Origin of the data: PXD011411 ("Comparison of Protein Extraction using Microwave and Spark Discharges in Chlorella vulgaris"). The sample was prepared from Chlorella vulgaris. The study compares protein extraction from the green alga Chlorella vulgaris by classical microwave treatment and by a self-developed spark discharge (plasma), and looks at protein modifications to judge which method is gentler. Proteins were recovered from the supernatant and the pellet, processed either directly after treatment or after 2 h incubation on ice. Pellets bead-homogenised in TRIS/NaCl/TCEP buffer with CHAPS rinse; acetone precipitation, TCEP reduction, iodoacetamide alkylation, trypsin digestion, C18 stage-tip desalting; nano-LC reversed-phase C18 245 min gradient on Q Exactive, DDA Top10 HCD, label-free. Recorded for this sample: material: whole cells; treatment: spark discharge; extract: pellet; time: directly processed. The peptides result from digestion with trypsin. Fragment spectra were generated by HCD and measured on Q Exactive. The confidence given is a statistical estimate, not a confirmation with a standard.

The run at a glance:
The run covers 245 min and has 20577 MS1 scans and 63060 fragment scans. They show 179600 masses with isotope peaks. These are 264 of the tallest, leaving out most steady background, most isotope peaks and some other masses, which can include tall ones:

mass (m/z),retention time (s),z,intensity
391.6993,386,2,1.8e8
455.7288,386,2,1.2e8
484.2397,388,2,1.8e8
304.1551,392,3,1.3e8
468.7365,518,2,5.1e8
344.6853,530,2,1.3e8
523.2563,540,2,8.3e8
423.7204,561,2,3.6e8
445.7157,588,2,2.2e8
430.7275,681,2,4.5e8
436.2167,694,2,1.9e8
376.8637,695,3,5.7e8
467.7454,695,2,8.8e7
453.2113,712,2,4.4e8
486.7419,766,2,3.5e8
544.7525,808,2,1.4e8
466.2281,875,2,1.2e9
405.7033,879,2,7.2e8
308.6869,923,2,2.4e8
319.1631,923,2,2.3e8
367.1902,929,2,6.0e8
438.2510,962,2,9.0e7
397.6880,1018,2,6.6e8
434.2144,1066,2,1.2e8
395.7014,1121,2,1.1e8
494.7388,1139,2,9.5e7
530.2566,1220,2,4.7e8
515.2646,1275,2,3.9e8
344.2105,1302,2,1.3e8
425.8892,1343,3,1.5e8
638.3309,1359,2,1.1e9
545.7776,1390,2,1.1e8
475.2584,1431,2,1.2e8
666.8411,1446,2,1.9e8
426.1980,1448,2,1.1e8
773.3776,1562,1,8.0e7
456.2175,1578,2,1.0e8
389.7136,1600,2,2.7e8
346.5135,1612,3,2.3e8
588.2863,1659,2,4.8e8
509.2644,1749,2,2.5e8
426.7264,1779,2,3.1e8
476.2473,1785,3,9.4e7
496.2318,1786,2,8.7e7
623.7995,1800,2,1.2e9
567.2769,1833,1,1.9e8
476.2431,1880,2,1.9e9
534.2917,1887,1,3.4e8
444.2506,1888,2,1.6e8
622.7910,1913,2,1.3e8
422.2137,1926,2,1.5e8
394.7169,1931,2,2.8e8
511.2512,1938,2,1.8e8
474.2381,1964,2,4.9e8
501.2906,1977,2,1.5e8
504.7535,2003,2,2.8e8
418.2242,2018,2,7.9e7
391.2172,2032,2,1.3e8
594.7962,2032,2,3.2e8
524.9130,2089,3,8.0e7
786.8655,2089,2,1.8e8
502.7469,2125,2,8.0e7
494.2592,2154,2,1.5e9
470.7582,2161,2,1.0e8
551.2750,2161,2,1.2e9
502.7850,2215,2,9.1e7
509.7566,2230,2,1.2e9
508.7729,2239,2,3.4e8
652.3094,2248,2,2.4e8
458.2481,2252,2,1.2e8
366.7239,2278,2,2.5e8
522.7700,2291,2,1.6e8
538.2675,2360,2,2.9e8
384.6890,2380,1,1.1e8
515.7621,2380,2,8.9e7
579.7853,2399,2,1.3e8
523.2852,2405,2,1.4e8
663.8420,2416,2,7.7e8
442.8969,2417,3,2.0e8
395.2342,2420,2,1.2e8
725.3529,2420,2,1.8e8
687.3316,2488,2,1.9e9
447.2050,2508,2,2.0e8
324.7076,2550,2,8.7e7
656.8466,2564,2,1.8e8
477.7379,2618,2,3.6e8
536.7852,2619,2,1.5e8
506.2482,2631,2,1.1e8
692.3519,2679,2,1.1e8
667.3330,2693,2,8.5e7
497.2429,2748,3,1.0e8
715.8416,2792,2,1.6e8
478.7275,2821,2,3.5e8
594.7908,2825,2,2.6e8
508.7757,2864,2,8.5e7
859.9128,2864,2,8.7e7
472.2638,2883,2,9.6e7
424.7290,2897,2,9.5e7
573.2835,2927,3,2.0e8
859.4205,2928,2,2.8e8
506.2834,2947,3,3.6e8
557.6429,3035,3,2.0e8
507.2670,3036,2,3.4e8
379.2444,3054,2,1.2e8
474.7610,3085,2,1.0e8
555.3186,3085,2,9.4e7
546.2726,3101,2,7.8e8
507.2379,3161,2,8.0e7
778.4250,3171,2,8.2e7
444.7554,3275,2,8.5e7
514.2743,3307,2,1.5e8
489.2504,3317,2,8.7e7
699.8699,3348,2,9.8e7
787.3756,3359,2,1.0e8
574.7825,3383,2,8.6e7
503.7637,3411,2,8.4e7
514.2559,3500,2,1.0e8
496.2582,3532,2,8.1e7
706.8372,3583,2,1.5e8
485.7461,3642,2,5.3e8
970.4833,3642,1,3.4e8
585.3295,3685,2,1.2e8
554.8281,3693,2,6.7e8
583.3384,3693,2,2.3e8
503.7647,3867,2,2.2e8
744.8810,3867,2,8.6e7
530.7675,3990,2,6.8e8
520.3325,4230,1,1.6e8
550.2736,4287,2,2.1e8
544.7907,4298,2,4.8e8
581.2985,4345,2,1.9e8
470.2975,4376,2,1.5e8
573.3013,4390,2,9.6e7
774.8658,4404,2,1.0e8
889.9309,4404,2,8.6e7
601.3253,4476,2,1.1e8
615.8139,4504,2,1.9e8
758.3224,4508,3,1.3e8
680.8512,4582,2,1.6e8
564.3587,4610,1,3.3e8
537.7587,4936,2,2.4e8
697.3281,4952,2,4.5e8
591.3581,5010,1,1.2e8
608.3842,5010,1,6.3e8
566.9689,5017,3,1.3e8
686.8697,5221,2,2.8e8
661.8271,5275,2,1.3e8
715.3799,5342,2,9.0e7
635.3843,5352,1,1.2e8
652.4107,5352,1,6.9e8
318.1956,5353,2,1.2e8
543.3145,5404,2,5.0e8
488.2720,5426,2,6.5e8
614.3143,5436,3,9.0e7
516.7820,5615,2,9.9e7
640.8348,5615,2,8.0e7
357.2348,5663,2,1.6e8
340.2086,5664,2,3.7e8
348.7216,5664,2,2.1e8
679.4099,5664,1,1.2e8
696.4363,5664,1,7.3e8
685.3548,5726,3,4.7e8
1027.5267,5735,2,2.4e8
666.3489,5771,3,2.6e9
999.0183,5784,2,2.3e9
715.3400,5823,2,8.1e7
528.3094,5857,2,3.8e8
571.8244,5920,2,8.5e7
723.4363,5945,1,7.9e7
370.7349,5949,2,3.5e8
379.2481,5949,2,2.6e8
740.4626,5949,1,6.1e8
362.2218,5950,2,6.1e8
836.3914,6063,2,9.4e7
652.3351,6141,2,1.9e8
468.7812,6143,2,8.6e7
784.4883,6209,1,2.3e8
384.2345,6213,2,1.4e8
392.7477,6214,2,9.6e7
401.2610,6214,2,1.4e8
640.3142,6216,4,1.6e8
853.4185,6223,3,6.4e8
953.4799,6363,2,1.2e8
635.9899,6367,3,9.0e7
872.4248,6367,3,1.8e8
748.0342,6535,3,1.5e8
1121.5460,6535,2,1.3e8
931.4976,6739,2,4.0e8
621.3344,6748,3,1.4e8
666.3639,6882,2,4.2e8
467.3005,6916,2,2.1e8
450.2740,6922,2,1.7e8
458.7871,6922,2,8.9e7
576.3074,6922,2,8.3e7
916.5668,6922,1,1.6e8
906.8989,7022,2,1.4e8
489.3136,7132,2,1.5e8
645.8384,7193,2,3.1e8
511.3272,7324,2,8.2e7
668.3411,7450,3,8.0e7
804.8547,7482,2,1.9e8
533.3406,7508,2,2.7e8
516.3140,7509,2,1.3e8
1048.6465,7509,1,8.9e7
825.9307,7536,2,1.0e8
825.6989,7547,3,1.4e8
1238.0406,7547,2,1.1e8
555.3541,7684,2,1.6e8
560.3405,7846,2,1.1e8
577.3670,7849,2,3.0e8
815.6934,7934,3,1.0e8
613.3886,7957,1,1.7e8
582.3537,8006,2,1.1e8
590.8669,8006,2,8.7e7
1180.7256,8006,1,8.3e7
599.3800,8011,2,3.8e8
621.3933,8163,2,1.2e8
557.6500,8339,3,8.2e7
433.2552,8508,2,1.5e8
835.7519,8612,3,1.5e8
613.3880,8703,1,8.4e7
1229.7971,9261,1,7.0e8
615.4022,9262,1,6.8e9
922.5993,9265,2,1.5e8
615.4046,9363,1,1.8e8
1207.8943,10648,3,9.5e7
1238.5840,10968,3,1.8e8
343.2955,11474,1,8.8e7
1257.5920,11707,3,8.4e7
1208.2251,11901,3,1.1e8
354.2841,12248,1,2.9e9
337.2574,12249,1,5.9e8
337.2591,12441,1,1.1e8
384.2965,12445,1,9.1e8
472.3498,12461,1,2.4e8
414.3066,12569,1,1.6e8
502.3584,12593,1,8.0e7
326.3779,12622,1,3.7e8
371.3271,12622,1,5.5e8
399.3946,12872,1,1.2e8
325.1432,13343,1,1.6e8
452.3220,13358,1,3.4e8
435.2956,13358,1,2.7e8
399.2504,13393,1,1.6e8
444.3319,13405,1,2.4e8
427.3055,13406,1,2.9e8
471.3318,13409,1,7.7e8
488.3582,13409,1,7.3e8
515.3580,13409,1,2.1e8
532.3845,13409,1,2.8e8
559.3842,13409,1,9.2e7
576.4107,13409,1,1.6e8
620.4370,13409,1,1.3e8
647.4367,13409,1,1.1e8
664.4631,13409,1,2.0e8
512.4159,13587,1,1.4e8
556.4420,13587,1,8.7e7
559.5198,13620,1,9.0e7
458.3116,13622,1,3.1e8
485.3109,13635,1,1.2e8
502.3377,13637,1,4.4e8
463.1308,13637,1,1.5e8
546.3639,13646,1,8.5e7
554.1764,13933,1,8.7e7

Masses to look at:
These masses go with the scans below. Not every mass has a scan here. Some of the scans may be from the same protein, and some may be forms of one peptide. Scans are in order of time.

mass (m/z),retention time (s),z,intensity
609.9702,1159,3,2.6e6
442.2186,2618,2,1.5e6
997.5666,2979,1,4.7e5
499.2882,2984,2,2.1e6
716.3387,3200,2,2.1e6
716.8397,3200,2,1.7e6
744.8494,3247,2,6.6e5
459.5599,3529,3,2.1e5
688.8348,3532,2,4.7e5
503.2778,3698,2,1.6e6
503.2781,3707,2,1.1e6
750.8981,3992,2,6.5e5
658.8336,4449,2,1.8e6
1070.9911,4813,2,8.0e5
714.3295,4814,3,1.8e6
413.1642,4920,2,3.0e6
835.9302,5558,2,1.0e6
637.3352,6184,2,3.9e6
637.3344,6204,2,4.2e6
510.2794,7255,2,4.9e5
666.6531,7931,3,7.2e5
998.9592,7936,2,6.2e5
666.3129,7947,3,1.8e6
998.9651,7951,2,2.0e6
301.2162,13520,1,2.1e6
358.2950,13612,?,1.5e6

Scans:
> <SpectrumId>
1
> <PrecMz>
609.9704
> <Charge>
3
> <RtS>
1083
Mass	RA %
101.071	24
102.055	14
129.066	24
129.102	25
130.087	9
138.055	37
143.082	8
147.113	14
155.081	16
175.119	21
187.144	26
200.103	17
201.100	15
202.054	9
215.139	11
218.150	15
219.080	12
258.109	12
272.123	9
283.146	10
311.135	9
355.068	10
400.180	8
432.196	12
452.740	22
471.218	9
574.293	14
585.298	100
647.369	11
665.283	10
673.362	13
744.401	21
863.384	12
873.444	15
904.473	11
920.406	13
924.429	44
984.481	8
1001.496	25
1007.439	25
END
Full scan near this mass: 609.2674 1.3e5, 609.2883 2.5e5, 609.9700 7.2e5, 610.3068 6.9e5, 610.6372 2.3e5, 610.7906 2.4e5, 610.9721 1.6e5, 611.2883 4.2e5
Fragment matches: 101.071 a1, 102.055 immonium E, 175.119 y1, 258.109 b2, 673.362 y6, 744.401 y7
Call: QEQEAAAAAAAAAEQVAAR selected as M+1
Posterior probability: 60%
Runners-up: something else, probability 40%
From: protein-tyrosine sulfotransferase (D9Q98_009098, A0A9D4YTP2), if the peptide is right

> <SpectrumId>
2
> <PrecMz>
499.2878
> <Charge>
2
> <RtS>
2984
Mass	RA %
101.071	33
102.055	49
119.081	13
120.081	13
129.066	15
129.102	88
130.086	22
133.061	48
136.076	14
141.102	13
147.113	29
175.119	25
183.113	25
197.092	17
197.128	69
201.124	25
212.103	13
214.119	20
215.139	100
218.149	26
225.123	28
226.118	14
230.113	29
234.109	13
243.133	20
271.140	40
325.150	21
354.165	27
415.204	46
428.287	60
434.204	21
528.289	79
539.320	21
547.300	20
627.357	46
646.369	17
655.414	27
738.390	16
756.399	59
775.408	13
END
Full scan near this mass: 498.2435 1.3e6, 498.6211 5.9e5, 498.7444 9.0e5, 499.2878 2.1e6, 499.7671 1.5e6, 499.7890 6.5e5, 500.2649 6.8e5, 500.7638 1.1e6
Fragment matches: 101.071 immonium Q, 129.102 y1-H2O, 130.086 y1-NH3, 147.113 y1, 197.092 b2-H2O, 201.124 y2-NH3, 218.149 y2, 325.150 b3-H2O, 428.287 y4, 539.320 y5-NH3, 655.414 y6
Call: (+42.01)-ATQVQPLAK
Posterior probability: 99%
Runners-up: none close
From: Uncharacterized protein (D9Q98_004866, A0A9D4YWH6)

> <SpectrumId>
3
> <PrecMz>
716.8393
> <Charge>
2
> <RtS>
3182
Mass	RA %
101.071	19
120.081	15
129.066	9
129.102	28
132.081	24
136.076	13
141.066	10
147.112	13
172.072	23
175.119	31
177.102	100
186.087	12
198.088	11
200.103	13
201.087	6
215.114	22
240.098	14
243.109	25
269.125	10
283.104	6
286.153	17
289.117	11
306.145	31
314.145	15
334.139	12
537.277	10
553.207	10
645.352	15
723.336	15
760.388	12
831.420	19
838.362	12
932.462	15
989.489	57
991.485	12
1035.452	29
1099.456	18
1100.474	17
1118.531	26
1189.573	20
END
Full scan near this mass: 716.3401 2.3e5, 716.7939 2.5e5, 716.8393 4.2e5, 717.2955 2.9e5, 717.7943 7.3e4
Fragment matches: 172.072 b3, 175.119 y1, 186.087 internal-GGA, 200.103 internal-GAA, 215.114 a4, 243.109 b4, 286.153 y2-H2O, 314.145 b5, 645.352 y5, 760.388 y6, 831.420 y7, 932.462 y8, 989.489 y9, 1118.531 y10, 1189.573 y11
Call: GGGAAEGTADEVLER selected as M+1
Posterior probability: 99%
Runners-up: none close
From: Uncharacterized protein (D9Q98_000954, A0A9D4U0D2)

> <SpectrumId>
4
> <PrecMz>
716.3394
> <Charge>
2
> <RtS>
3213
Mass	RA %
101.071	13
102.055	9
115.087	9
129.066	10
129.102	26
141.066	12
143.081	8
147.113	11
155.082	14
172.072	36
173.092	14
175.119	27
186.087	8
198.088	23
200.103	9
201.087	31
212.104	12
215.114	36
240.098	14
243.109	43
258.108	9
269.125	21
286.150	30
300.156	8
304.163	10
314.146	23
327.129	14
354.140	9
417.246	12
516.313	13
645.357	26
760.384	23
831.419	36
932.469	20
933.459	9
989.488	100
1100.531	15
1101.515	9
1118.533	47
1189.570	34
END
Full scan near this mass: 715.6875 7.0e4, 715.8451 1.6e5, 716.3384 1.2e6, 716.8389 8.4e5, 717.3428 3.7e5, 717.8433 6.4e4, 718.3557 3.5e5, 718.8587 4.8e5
Fragment matches: 101.071 internal-GA-CO, 102.055 immonium E, 115.087 internal-AA-CO, 129.066 internal-GA, 143.081 internal-AA, 155.082 internal-TA-H2O, 172.072 b3, 173.092 internal-TA, 175.119 y1, 186.087 internal-GGA, 200.103 internal-GAA, 201.087 internal-AE, 215.114 a4, 240.098 internal-AEG-H2O, 243.109 b4, 258.108 internal-AEG, 286.150 y2-H2O, 304.163 y2, 314.146 b5, 417.246 y3, 516.313 y4, 645.357 y5, 760.384 y6, 831.419 y7, 932.469 y8, 989.488 y9, 1100.531 y10-H2O, 1101.515 y10-NH3, 1118.533 y10, 1189.570 y11
Call: GGGAAEGTADEVLER
Posterior probability: 99%
Runners-up: none close
From: Uncharacterized protein (D9Q98_000954, A0A9D4U0D2)

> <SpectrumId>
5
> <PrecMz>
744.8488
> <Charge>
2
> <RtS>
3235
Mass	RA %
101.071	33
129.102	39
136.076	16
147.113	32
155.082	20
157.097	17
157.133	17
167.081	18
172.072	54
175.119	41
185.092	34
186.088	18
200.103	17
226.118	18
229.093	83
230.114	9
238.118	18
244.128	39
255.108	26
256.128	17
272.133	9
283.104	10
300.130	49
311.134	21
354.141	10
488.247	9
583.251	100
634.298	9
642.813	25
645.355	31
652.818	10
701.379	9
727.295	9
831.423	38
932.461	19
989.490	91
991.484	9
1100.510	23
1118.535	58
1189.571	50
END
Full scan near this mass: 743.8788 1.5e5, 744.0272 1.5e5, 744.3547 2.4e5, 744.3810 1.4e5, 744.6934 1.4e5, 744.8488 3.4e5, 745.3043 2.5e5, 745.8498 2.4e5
Relative to scan 4, this peptide measures about 57.02 Da heavier. Recurring here: scan 4's y1, y5, y7, y8, y9, y10 and y11. Shifted by that mass: that scan's b3 to 229.093, b4 to 300.130.
Fragment matches: 172.072 b2, 175.119 y1, 186.088 internal-GGA, 200.103 internal-GAA, 229.093 b3, 230.114 internal-GTA, 272.133 a4, 300.130 b4, 645.355 y5, 831.423 y7, 932.461 y8, 989.490 y9, 1118.535 y10, 1189.571 y11
Call: (+57.02)-GGGAAEGTADEVLER
Posterior probability: 60%
Runners-up: something else, probability 40%
From: Uncharacterized protein (D9Q98_000954, A0A9D4U0D2), if the peptide is right

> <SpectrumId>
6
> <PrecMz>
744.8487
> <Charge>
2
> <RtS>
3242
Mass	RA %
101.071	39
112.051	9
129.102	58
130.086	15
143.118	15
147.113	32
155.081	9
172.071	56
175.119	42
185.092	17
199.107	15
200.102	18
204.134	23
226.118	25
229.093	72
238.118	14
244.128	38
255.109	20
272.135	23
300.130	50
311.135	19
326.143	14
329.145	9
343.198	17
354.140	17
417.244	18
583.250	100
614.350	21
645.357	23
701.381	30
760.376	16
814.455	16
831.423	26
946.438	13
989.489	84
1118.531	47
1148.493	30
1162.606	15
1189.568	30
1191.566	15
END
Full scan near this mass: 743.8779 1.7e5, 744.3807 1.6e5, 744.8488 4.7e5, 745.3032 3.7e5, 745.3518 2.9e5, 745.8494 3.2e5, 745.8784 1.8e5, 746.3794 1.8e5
Against scan 4, this peptide measures about 57.02 Da heavier. Shared peaks include that scan's y1, y3, y5, y6, y7, y9, y10 and y11. Shifted by that mass: that scan's b3 to 229.093, b4 to 300.130.
Fragment matches: 172.071 b2, 175.119 y1, 200.102 internal-GAA, 229.093 b3, 272.135 a4, 300.130 b4, 329.145 internal-GAAE, 417.244 y3, 645.357 y5, 760.376 y6, 831.423 y7, 989.489 y9, 1118.531 y10, 1189.568 y11
Call: (+57.02)-GGGAAEGTADEVLER
Posterior probability: 70%
Runners-up: something else, probability 30%
From: Uncharacterized protein (D9Q98_000954, A0A9D4U0D2), if the peptide is right

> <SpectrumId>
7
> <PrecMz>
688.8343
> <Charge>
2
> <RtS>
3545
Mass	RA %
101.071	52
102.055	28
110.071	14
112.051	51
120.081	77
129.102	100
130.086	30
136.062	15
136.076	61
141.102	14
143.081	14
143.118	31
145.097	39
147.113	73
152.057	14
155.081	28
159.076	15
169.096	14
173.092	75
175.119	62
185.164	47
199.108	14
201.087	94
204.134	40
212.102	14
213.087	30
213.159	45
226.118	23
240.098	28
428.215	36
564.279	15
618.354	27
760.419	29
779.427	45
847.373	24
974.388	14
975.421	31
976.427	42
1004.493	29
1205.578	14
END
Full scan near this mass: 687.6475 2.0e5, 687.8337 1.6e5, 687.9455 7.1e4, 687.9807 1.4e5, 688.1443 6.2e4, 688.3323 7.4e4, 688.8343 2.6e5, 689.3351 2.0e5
Fragment matches: 102.055 immonium E, 145.097 a2, 155.081 b2-H2O, 173.092 b2, 175.119 y1, 226.118 b3-H2O, 618.354 y6, 760.419 y8, 1004.493 y10
Call: TAAEDEAASLAATR
Posterior probability: 85%
Runners-up: something else, probability 15%
From: protein-tyrosine sulfotransferase (D9Q98_009098, A0A9D4YTP2)

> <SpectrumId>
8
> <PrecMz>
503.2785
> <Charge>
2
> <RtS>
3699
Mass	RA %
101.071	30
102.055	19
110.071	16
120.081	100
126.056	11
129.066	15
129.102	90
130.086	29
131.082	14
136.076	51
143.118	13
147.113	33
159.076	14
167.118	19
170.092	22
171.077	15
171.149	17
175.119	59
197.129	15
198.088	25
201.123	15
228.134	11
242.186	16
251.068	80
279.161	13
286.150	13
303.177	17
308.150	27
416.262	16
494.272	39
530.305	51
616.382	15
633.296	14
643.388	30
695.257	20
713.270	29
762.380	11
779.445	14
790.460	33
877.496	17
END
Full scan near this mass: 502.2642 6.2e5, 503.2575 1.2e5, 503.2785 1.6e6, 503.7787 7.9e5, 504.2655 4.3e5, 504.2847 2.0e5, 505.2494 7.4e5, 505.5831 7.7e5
Fragment matches: 101.071 a1, 120.081 immonium F, 175.119 y1, 198.088 b2-H2O, 286.150 y2-NH3, 303.177 y2, 416.262 y3, 494.272 prec-H2O 2+, 530.305 y4, 643.388 y5, 790.460 y6, 877.496 y7
Call: QSFLNIQR
Posterior probability: 99%
Runners-up: none close
From: Uncharacterized protein (D9Q98_004866, A0A9D4YWH6)

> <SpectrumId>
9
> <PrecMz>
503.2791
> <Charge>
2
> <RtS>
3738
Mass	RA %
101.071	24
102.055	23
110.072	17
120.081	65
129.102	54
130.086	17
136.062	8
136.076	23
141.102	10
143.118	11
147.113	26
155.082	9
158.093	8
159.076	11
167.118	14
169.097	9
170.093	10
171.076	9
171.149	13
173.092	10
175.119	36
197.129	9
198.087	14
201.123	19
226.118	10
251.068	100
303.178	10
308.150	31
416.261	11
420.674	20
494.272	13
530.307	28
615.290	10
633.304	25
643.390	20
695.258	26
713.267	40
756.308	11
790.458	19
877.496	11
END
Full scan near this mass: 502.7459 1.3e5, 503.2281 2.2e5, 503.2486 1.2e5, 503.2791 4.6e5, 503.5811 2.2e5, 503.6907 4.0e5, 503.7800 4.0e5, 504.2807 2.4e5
The same precursor as scan 8. Recurring here: scan 8's y1, y2, y3, y4, y5, y6 and y7.
Fragment matches: 101.071 a1, 120.081 immonium F, 158.093 y1-NH3, 175.119 y1, 198.087 b2-H2O, 303.178 y2, 416.261 y3, 494.272 prec-H2O 2+, 530.307 y4, 643.390 y5, 790.458 y6, 877.496 y7
Call: QSFLNIQR
Posterior probability: 99%
Runners-up: none close
From: Uncharacterized protein (D9Q98_004866, A0A9D4YWH6)

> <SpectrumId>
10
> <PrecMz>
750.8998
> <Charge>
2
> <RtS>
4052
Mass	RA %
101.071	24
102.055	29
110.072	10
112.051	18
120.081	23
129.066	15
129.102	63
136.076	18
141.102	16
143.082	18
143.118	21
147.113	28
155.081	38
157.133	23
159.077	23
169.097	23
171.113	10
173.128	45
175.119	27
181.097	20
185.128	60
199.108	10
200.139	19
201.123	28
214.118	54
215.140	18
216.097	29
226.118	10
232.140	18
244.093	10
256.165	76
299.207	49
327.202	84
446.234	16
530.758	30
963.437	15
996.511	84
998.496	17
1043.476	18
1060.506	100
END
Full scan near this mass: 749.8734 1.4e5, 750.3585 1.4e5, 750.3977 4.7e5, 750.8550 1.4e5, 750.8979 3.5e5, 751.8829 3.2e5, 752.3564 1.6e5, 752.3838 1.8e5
Fragment matches: 102.055 immonium E, 129.102 y1-H2O, 147.113 y1, 157.133 a2, 185.128 b2, 200.139 y2-H2O, 201.123 y2-NH3, 214.118 internal-AAA, 256.165 b3, 299.207 a4, 327.202 b4, 446.234 y4, 530.758 y10 2+, 996.511 y10-CH4SO, 1043.476 y10-NH3, 1060.506 y10
Call: IAAALPGM(+15.99)EALNNAK selected as M+1
Posterior probability: 80%
Runners-up: IAAALP(+15.99)GMEALNNAK selected as M+1, probability 10%
From: Uncharacterized protein (D9Q98_004866, A0A9D4YWH6)

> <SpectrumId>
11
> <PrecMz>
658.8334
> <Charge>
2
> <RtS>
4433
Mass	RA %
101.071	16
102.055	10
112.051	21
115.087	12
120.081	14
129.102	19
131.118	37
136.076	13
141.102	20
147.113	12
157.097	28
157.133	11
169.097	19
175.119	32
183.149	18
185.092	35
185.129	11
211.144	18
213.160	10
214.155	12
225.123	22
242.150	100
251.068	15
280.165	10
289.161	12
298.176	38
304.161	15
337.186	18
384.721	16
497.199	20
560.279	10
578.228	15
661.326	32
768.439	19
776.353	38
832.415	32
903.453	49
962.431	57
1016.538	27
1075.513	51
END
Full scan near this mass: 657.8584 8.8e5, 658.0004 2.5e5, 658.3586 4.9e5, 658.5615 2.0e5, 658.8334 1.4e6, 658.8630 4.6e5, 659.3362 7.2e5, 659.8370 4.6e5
Fragment matches: 101.071 immonium Q, 102.055 immonium E, 175.119 y1, 214.155 a2, 225.123 b2-NH3, 242.150 b2, 304.161 y2, 560.279 y5, 661.326 y6, 776.353 y7, 962.431 y8, 1075.513 y9
Call: LQIWDTAGQER
Posterior probability: 45%
Runners-up: LQLWDTAGQER, probability 45%; IQIWDTAGQER, probability 10%
From: Uncharacterized protein (D9Q98_004866, A0A9D4YWH6)
Apparently also in the isolation window: SPLLASVNVEER [z=2] - 185.092 b2, 298.176 b3, 832.415 y7, 903.453 y8, 1016.538 y9

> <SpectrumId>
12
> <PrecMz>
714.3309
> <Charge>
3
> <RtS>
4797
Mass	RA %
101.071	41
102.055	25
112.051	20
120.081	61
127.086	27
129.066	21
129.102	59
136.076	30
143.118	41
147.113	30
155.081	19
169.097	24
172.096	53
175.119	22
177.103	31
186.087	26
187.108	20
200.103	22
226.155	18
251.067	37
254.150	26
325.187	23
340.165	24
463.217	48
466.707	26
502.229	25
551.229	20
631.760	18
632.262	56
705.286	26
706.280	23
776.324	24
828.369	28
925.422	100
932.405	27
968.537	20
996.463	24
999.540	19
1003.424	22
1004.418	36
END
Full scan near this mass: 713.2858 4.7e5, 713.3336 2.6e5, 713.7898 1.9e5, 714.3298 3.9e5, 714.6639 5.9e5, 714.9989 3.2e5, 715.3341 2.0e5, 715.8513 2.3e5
Fragment matches: 101.071 immonium Q, 102.055 immonium E, 120.081 immonium F, 129.102 y1-H2O, 147.113 y1, 187.108 y2-NH3, 200.103 internal-GAA, 463.217 y9 2+, 705.286 b6, 776.324 b7, 828.369 y8, 925.422 y9, 932.405 b9, 996.463 y10
Call: FDNAQEAVGAAAAPSDTFSSGK
Posterior probability: 90%
Runners-up: none close
From: Uncharacterized protein (D9Q98_000954, A0A9D4U0D2)

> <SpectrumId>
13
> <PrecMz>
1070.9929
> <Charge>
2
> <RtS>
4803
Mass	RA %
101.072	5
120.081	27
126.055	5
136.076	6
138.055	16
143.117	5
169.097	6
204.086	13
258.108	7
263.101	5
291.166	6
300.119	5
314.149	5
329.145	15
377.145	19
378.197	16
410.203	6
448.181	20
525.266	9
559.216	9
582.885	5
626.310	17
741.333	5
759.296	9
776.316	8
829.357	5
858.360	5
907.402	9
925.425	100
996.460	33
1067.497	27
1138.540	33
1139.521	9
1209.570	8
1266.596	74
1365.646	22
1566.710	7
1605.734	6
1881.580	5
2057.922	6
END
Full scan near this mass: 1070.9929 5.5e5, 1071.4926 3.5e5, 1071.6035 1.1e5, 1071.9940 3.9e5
The same neutral mass as scan 12, at another charge and at about the same time. Shared peaks include that scan's b7, y9 and y10.
Fragment matches: 101.072 immonium Q, 120.081 immonium F, 169.097 internal-AP, 258.108 internal-QE, 263.101 b2, 291.166 y3, 300.119 internal-PSD, 329.145 internal-AQE, 377.145 b3, 378.197 y4, 448.181 b4, 525.266 y5, 559.216 b5-NH3, 626.310 y6, 741.333 y7, 759.296 b7-NH3, 776.316 b7, 858.360 b8-NH3, 907.402 y9-H2O, 925.425 y9, 996.460 y10, 1067.497 y11, 1138.540 y12, 1209.570 y13, 1266.596 y14, 1365.646 y15
Call: FDNAQEAVGAAAAPSDTFSSGK
Posterior probability: 99%
Runners-up: none close
From: Uncharacterized protein (D9Q98_000954, A0A9D4U0D2)

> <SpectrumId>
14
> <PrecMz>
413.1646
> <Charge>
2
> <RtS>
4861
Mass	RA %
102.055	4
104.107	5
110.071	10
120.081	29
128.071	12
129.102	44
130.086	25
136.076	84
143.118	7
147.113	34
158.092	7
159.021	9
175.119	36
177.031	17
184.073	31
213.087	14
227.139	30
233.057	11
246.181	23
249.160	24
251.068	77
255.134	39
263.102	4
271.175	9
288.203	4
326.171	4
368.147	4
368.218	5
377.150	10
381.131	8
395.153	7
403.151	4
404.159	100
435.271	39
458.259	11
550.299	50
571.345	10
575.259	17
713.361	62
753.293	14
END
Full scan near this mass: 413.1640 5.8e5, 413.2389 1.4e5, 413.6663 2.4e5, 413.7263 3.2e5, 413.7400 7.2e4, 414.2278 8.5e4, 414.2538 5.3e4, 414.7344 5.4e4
Fragment matches: none made
Call: no confident match

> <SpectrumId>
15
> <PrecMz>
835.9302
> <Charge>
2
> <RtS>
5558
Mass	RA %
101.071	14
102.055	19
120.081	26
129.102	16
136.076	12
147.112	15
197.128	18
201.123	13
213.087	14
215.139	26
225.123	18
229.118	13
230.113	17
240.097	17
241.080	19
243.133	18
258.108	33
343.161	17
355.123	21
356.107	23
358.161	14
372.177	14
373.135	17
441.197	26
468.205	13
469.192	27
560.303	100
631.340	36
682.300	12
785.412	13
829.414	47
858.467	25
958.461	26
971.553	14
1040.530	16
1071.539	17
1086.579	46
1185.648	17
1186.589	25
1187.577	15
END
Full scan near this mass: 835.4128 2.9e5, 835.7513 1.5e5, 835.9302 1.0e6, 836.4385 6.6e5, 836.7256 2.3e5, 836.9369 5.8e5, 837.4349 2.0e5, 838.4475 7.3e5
Fragment matches: 101.071 a1, 102.055 immonium E, 129.102 y1-H2O, 147.112 y1, 201.123 y2-NH3, 229.118 internal-DL, 230.113 a2, 240.097 b2-H2O, 241.080 b2-NH3, 258.108 b2, 343.161 internal-DIN, 355.123 b3-H2O, 356.107 b3-NH3, 358.161 internal-EDL, 373.135 b3, 468.205 b4-H2O, 469.192 b4-NH3, 560.303 y6, 631.340 y7, 682.300 b6-H2O, 858.467 y9, 971.553 y10, 1040.530 b9, 1086.579 y11, 1185.648 y12
Call: QEDLVDINLAPSSAAK
Posterior probability: 99%
Runners-up: none close
From: Uncharacterized protein (D9Q98_004866, A0A9D4YWH6)
Apparently also in the isolation window: EIEIDIEPNDTVQR [z=2] - 243.133 b2, 372.177 b3, 829.414 y7, 958.461 y8, 1071.539 y9

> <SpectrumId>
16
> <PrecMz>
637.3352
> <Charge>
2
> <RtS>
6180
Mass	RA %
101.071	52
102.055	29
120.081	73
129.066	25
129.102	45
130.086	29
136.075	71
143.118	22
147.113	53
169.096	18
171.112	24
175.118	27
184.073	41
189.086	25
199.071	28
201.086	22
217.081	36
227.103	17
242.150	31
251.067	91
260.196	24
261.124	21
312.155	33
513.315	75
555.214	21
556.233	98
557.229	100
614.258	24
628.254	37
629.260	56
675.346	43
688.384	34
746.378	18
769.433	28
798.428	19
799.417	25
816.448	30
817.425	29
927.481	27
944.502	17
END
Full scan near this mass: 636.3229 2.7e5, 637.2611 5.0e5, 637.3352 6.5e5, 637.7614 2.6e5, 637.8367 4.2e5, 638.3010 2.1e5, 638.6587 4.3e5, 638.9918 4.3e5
Fragment matches: 101.071 immonium Q, 102.055 immonium E, 129.102 y1-H2O, 130.086 y1-NH3, 147.113 y1, 189.086 a2, 199.071 b2-H2O, 217.081 b2, 260.196 y2, 312.155 b3-H2O, 688.384 y6, 798.428 y7-H2O, 799.417 y7-NH3, 816.448 y7, 927.481 y8-NH3, 944.502 y8
Call: DTLQQAEDLLK
Posterior probability: 99%
Runners-up: none close
From: Uncharacterized protein (D9Q98_008424, A0A9D4YT24)

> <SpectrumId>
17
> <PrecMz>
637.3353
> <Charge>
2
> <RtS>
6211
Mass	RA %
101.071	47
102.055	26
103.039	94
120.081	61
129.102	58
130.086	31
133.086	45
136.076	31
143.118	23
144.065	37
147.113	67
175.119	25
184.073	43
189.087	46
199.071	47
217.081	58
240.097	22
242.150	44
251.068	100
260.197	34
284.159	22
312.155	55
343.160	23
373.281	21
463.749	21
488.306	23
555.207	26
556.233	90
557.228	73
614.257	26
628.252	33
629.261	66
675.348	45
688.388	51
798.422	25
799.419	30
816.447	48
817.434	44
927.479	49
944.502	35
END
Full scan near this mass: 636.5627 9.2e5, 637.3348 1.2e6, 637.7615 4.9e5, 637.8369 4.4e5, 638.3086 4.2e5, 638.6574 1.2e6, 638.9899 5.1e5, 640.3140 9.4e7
The same precursor as scan 16. Shared peaks include scan 16's b2, y1, y2, y6, y7 and y8.
Fragment matches: 101.071 immonium Q, 102.055 immonium E, 129.102 y1-H2O, 130.086 y1-NH3, 147.113 y1, 189.087 a2, 199.071 b2-H2O, 217.081 b2, 260.197 y2, 312.155 b3-H2O, 373.281 y3, 463.749 y8-H2O 2+, 488.306 y4, 688.388 y6, 799.419 y7-NH3, 816.447 y7, 927.479 y8-NH3, 944.502 y8
Call: DTLQQAEDLLK
Posterior probability: 99%
Runners-up: none close
From: Uncharacterized protein (D9Q98_008424, A0A9D4YT24)

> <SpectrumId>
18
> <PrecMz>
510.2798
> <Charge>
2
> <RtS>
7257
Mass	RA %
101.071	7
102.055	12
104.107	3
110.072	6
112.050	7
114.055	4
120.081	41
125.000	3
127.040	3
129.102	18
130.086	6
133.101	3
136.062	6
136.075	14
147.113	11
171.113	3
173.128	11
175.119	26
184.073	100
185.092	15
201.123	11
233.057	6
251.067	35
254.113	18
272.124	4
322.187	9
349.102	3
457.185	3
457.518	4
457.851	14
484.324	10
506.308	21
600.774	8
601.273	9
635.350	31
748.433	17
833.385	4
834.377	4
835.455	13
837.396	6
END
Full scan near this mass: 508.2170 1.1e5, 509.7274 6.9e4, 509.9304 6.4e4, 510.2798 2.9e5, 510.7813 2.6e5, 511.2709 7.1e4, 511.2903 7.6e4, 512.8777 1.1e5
Fragment matches: 102.055 immonium E, 114.055 b1, 120.081 immonium F, 175.119 y1, 185.092 b2, 254.113 b3-H2O, 272.124 b3, 506.308 y4, 635.350 y5, 748.433 y6
Call: (+42.01)-AASLEAFIR
Posterior probability: 99%
Runners-up: none close
From: Adenosine deaminase domain-containing protein (D9Q98_002232, A0A9D4TX81)

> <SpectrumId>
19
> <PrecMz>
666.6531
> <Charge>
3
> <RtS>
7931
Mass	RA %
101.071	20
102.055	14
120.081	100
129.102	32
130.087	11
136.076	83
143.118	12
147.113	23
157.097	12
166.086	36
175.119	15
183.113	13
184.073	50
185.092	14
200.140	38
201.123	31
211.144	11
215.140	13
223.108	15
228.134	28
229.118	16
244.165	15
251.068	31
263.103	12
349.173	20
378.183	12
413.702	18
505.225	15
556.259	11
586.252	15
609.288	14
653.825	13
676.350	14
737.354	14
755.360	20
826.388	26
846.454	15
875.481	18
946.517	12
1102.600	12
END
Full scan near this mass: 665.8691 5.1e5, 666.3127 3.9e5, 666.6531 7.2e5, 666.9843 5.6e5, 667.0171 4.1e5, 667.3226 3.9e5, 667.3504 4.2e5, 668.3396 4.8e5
Fragment matches: 102.055 immonium E, 129.102 y1-H2O, 130.087 y1-NH3, 136.076 immonium Y, 147.113 y1, 166.086 y3-H2O 2+, 201.123 a2, 229.118 b2, 349.173 y3, 676.350 y6, 846.454 y8
Call: VEDTEDDLYAAVDLVSDK selected as M+1
Posterior probability: 70%
Runners-up: something else, probability 30%
From: Sigma 54 modulation/S30EA ribosomal protein C-terminal domain-containing protein (D9Q98_004482, A0A9D4TQ21), if the peptide is right

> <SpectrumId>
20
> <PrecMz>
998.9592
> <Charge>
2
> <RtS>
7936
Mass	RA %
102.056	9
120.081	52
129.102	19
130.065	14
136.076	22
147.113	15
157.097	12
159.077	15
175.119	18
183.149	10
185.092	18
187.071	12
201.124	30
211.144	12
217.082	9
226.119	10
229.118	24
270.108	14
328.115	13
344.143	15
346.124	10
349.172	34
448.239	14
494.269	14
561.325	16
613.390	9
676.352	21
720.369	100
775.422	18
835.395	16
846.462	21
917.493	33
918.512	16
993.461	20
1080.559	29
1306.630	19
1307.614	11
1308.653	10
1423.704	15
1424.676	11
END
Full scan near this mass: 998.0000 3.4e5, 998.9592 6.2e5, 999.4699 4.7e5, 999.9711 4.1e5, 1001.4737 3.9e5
Fragment matches: 102.056 immonium E, 129.102 y1-H2O, 136.076 immonium Y, 147.113 y1, 201.124 a2, 217.082 internal-DT, 229.118 b2, 328.115 internal-EDT-H2O, 344.143 b3, 346.124 internal-EDT, 349.172 y3, 448.239 y4, 561.325 y5, 676.352 y6, 775.422 y7, 846.462 y8, 917.493 y9, 1080.559 y10, 1308.653 y12, 1423.704 y13
Call: VEDTEDDLYAAVDLVSDK
Posterior probability: 90%
Runners-up: none close
From: Sigma 54 modulation/S30EA ribosomal protein C-terminal domain-containing protein (D9Q98_004482, A0A9D4TQ21)

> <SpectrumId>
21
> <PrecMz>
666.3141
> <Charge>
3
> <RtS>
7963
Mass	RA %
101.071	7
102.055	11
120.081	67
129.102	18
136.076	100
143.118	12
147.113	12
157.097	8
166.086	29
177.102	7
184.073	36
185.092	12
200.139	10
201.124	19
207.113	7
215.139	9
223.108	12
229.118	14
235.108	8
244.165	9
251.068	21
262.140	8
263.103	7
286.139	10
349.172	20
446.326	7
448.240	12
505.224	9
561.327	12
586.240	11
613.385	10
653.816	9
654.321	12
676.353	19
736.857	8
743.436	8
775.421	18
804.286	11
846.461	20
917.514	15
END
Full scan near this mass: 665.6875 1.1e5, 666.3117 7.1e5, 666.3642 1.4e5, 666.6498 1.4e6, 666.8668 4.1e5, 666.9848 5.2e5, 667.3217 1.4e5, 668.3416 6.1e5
Same neutral mass as scan 20, in a different charge state and at about the same time. The peaks in common include that scan's b2, y1, y3, y4, y5, y6, y7 and y8.
Fragment matches: 102.055 immonium E, 129.102 y1-H2O, 136.076 immonium Y, 147.113 y1, 166.086 y3-H2O 2+, 201.124 a2, 207.113 internal-YA-CO, 229.118 b2, 235.108 internal-YA, 262.140 y2, 286.139 internal-AVD, 349.172 y3, 448.240 y4, 561.327 y5, 676.353 y6, 775.421 y7, 804.286 b7, 846.461 y8
Call: VEDTEDDLYAAVDLVSDK
Posterior probability: 99%
Runners-up: none close
From: Sigma 54 modulation/S30EA ribosomal protein C-terminal domain-containing protein (D9Q98_004482, A0A9D4TQ21)

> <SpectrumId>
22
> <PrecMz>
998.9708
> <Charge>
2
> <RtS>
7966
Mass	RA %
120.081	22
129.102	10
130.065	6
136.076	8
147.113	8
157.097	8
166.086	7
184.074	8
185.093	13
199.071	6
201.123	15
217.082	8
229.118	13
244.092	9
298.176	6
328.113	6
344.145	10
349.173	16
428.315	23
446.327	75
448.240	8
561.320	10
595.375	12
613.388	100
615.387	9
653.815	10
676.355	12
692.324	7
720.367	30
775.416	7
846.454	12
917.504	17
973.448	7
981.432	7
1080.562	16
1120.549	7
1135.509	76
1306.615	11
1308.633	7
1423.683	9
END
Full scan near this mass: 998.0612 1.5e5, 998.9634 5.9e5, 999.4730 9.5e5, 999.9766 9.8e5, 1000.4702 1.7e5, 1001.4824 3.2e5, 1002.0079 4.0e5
The same neutral mass as scan 21, at another charge and at about the same time. Shared peaks include scan 21's b2, y1, y3, y4, y5, y6, y7 and y8.
Fragment matches: 129.102 y1-H2O, 136.076 immonium Y, 147.113 y1, 201.123 a2, 229.118 b2, 344.145 b3, 349.173 y3, 448.240 y4, 561.320 y5, 676.355 y6, 775.416 y7, 846.454 y8, 917.504 y9, 1080.562 y10, 1423.683 y13
Call: VEDTEDDLYAAVDLVSDK
Posterior probability: 90%
Runners-up: none close
From: Sigma 54 modulation/S30EA ribosomal protein C-terminal domain-containing protein (D9Q98_004482, A0A9D4TQ21)

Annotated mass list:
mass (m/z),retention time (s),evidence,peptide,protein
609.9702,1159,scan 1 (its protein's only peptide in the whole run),QEQEAAAAAAAAAEQVAAR selected as M+1 (uncertain),"protein-tyrosine sulfotransferase (A0A9D4YTP2), if the peptide is right (rests on one peptide)"
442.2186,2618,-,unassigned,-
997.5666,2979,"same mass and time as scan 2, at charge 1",(+42.01)-ATQVQPLAK,Uncharacterized protein (A0A9D4YWH6)
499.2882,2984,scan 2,(+42.01)-ATQVQPLAK,Uncharacterized protein (A0A9D4YWH6)
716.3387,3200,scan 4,GGGAAEGTADEVLER,Uncharacterized protein (A0A9D4U0D2)
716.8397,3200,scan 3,GGGAAEGTADEVLER selected as M+1,Uncharacterized protein (A0A9D4U0D2)
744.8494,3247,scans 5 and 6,(+57.02)-GGGAAEGTADEVLER (uncertain),"Uncharacterized protein (A0A9D4U0D2), if the peptide is right"
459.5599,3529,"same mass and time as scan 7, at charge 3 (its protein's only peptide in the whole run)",TAAEDEAASLAATR,protein-tyrosine sulfotransferase (A0A9D4YTP2) (rests on one peptide)
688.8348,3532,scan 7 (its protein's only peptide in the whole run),TAAEDEAASLAATR,protein-tyrosine sulfotransferase (A0A9D4YTP2) (rests on one peptide)
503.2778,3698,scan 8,QSFLNIQR,Uncharacterized protein (A0A9D4YWH6)
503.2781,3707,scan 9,QSFLNIQR,Uncharacterized protein (A0A9D4YWH6)
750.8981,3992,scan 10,IAAALPGM(+15.99)EALNNAK selected as M+1 (site uncertain),Uncharacterized protein (A0A9D4YWH6)
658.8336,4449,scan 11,LQIWDTAGQER (I or L uncertain),Uncharacterized protein (A0A9D4YWH6)
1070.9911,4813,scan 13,FDNAQEAVGAAAAPSDTFSSGK,Uncharacterized protein (A0A9D4U0D2)
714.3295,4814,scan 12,FDNAQEAVGAAAAPSDTFSSGK,Uncharacterized protein (A0A9D4U0D2)
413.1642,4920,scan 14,unassigned,-
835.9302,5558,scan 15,QEDLVDINLAPSSAAK,Uncharacterized protein (A0A9D4YWH6)
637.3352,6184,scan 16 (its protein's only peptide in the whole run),DTLQQAEDLLK,Uncharacterized protein (A0A9D4YT24) (rests on one peptide)
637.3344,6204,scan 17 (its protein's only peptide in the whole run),DTLQQAEDLLK,Uncharacterized protein (A0A9D4YT24) (rests on one peptide)
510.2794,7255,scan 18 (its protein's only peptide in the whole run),(+42.01)-AASLEAFIR,Adenosine deaminase domain-containing protein (A0A9D4TX81) (rests on one peptide)
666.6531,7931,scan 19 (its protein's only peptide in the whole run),VEDTEDDLYAAVDLVSDK selected as M+1 (uncertain),"Sigma 54 modulation/S30EA ribosomal protein C-terminal domain-containing protein (A0A9D4TQ21), if the peptide is right (rests on one peptide)"
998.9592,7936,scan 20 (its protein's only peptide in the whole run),VEDTEDDLYAAVDLVSDK,Sigma 54 modulation/S30EA ribosomal protein C-terminal domain-containing protein (A0A9D4TQ21) (rests on one peptide)
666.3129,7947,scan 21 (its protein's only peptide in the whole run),VEDTEDDLYAAVDLVSDK,Sigma 54 modulation/S30EA ribosomal protein C-terminal domain-containing protein (A0A9D4TQ21) (rests on one peptide)
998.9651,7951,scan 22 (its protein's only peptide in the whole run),VEDTEDDLYAAVDLVSDK,Sigma 54 modulation/S30EA ribosomal protein C-terminal domain-containing protein (A0A9D4TQ21) (rests on one peptide)
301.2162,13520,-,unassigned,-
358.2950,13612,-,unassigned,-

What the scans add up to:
- Scans 2, 8, 9, 10, 11 and 15: 5 peptides of Uncharacterized protein (D9Q98_004866, A0A9D4YWH6). These scans cover residues 2-10, 61-71, 96-103 and 167-197 of its 209 residues.
- Scans 3, 4, 12 and 13: 2 peptides of Uncharacterized protein (D9Q98_000954, A0A9D4U0D2). These scans cover residues 73-109 of its 121 residues. Scans 5 and 6 may belong here too.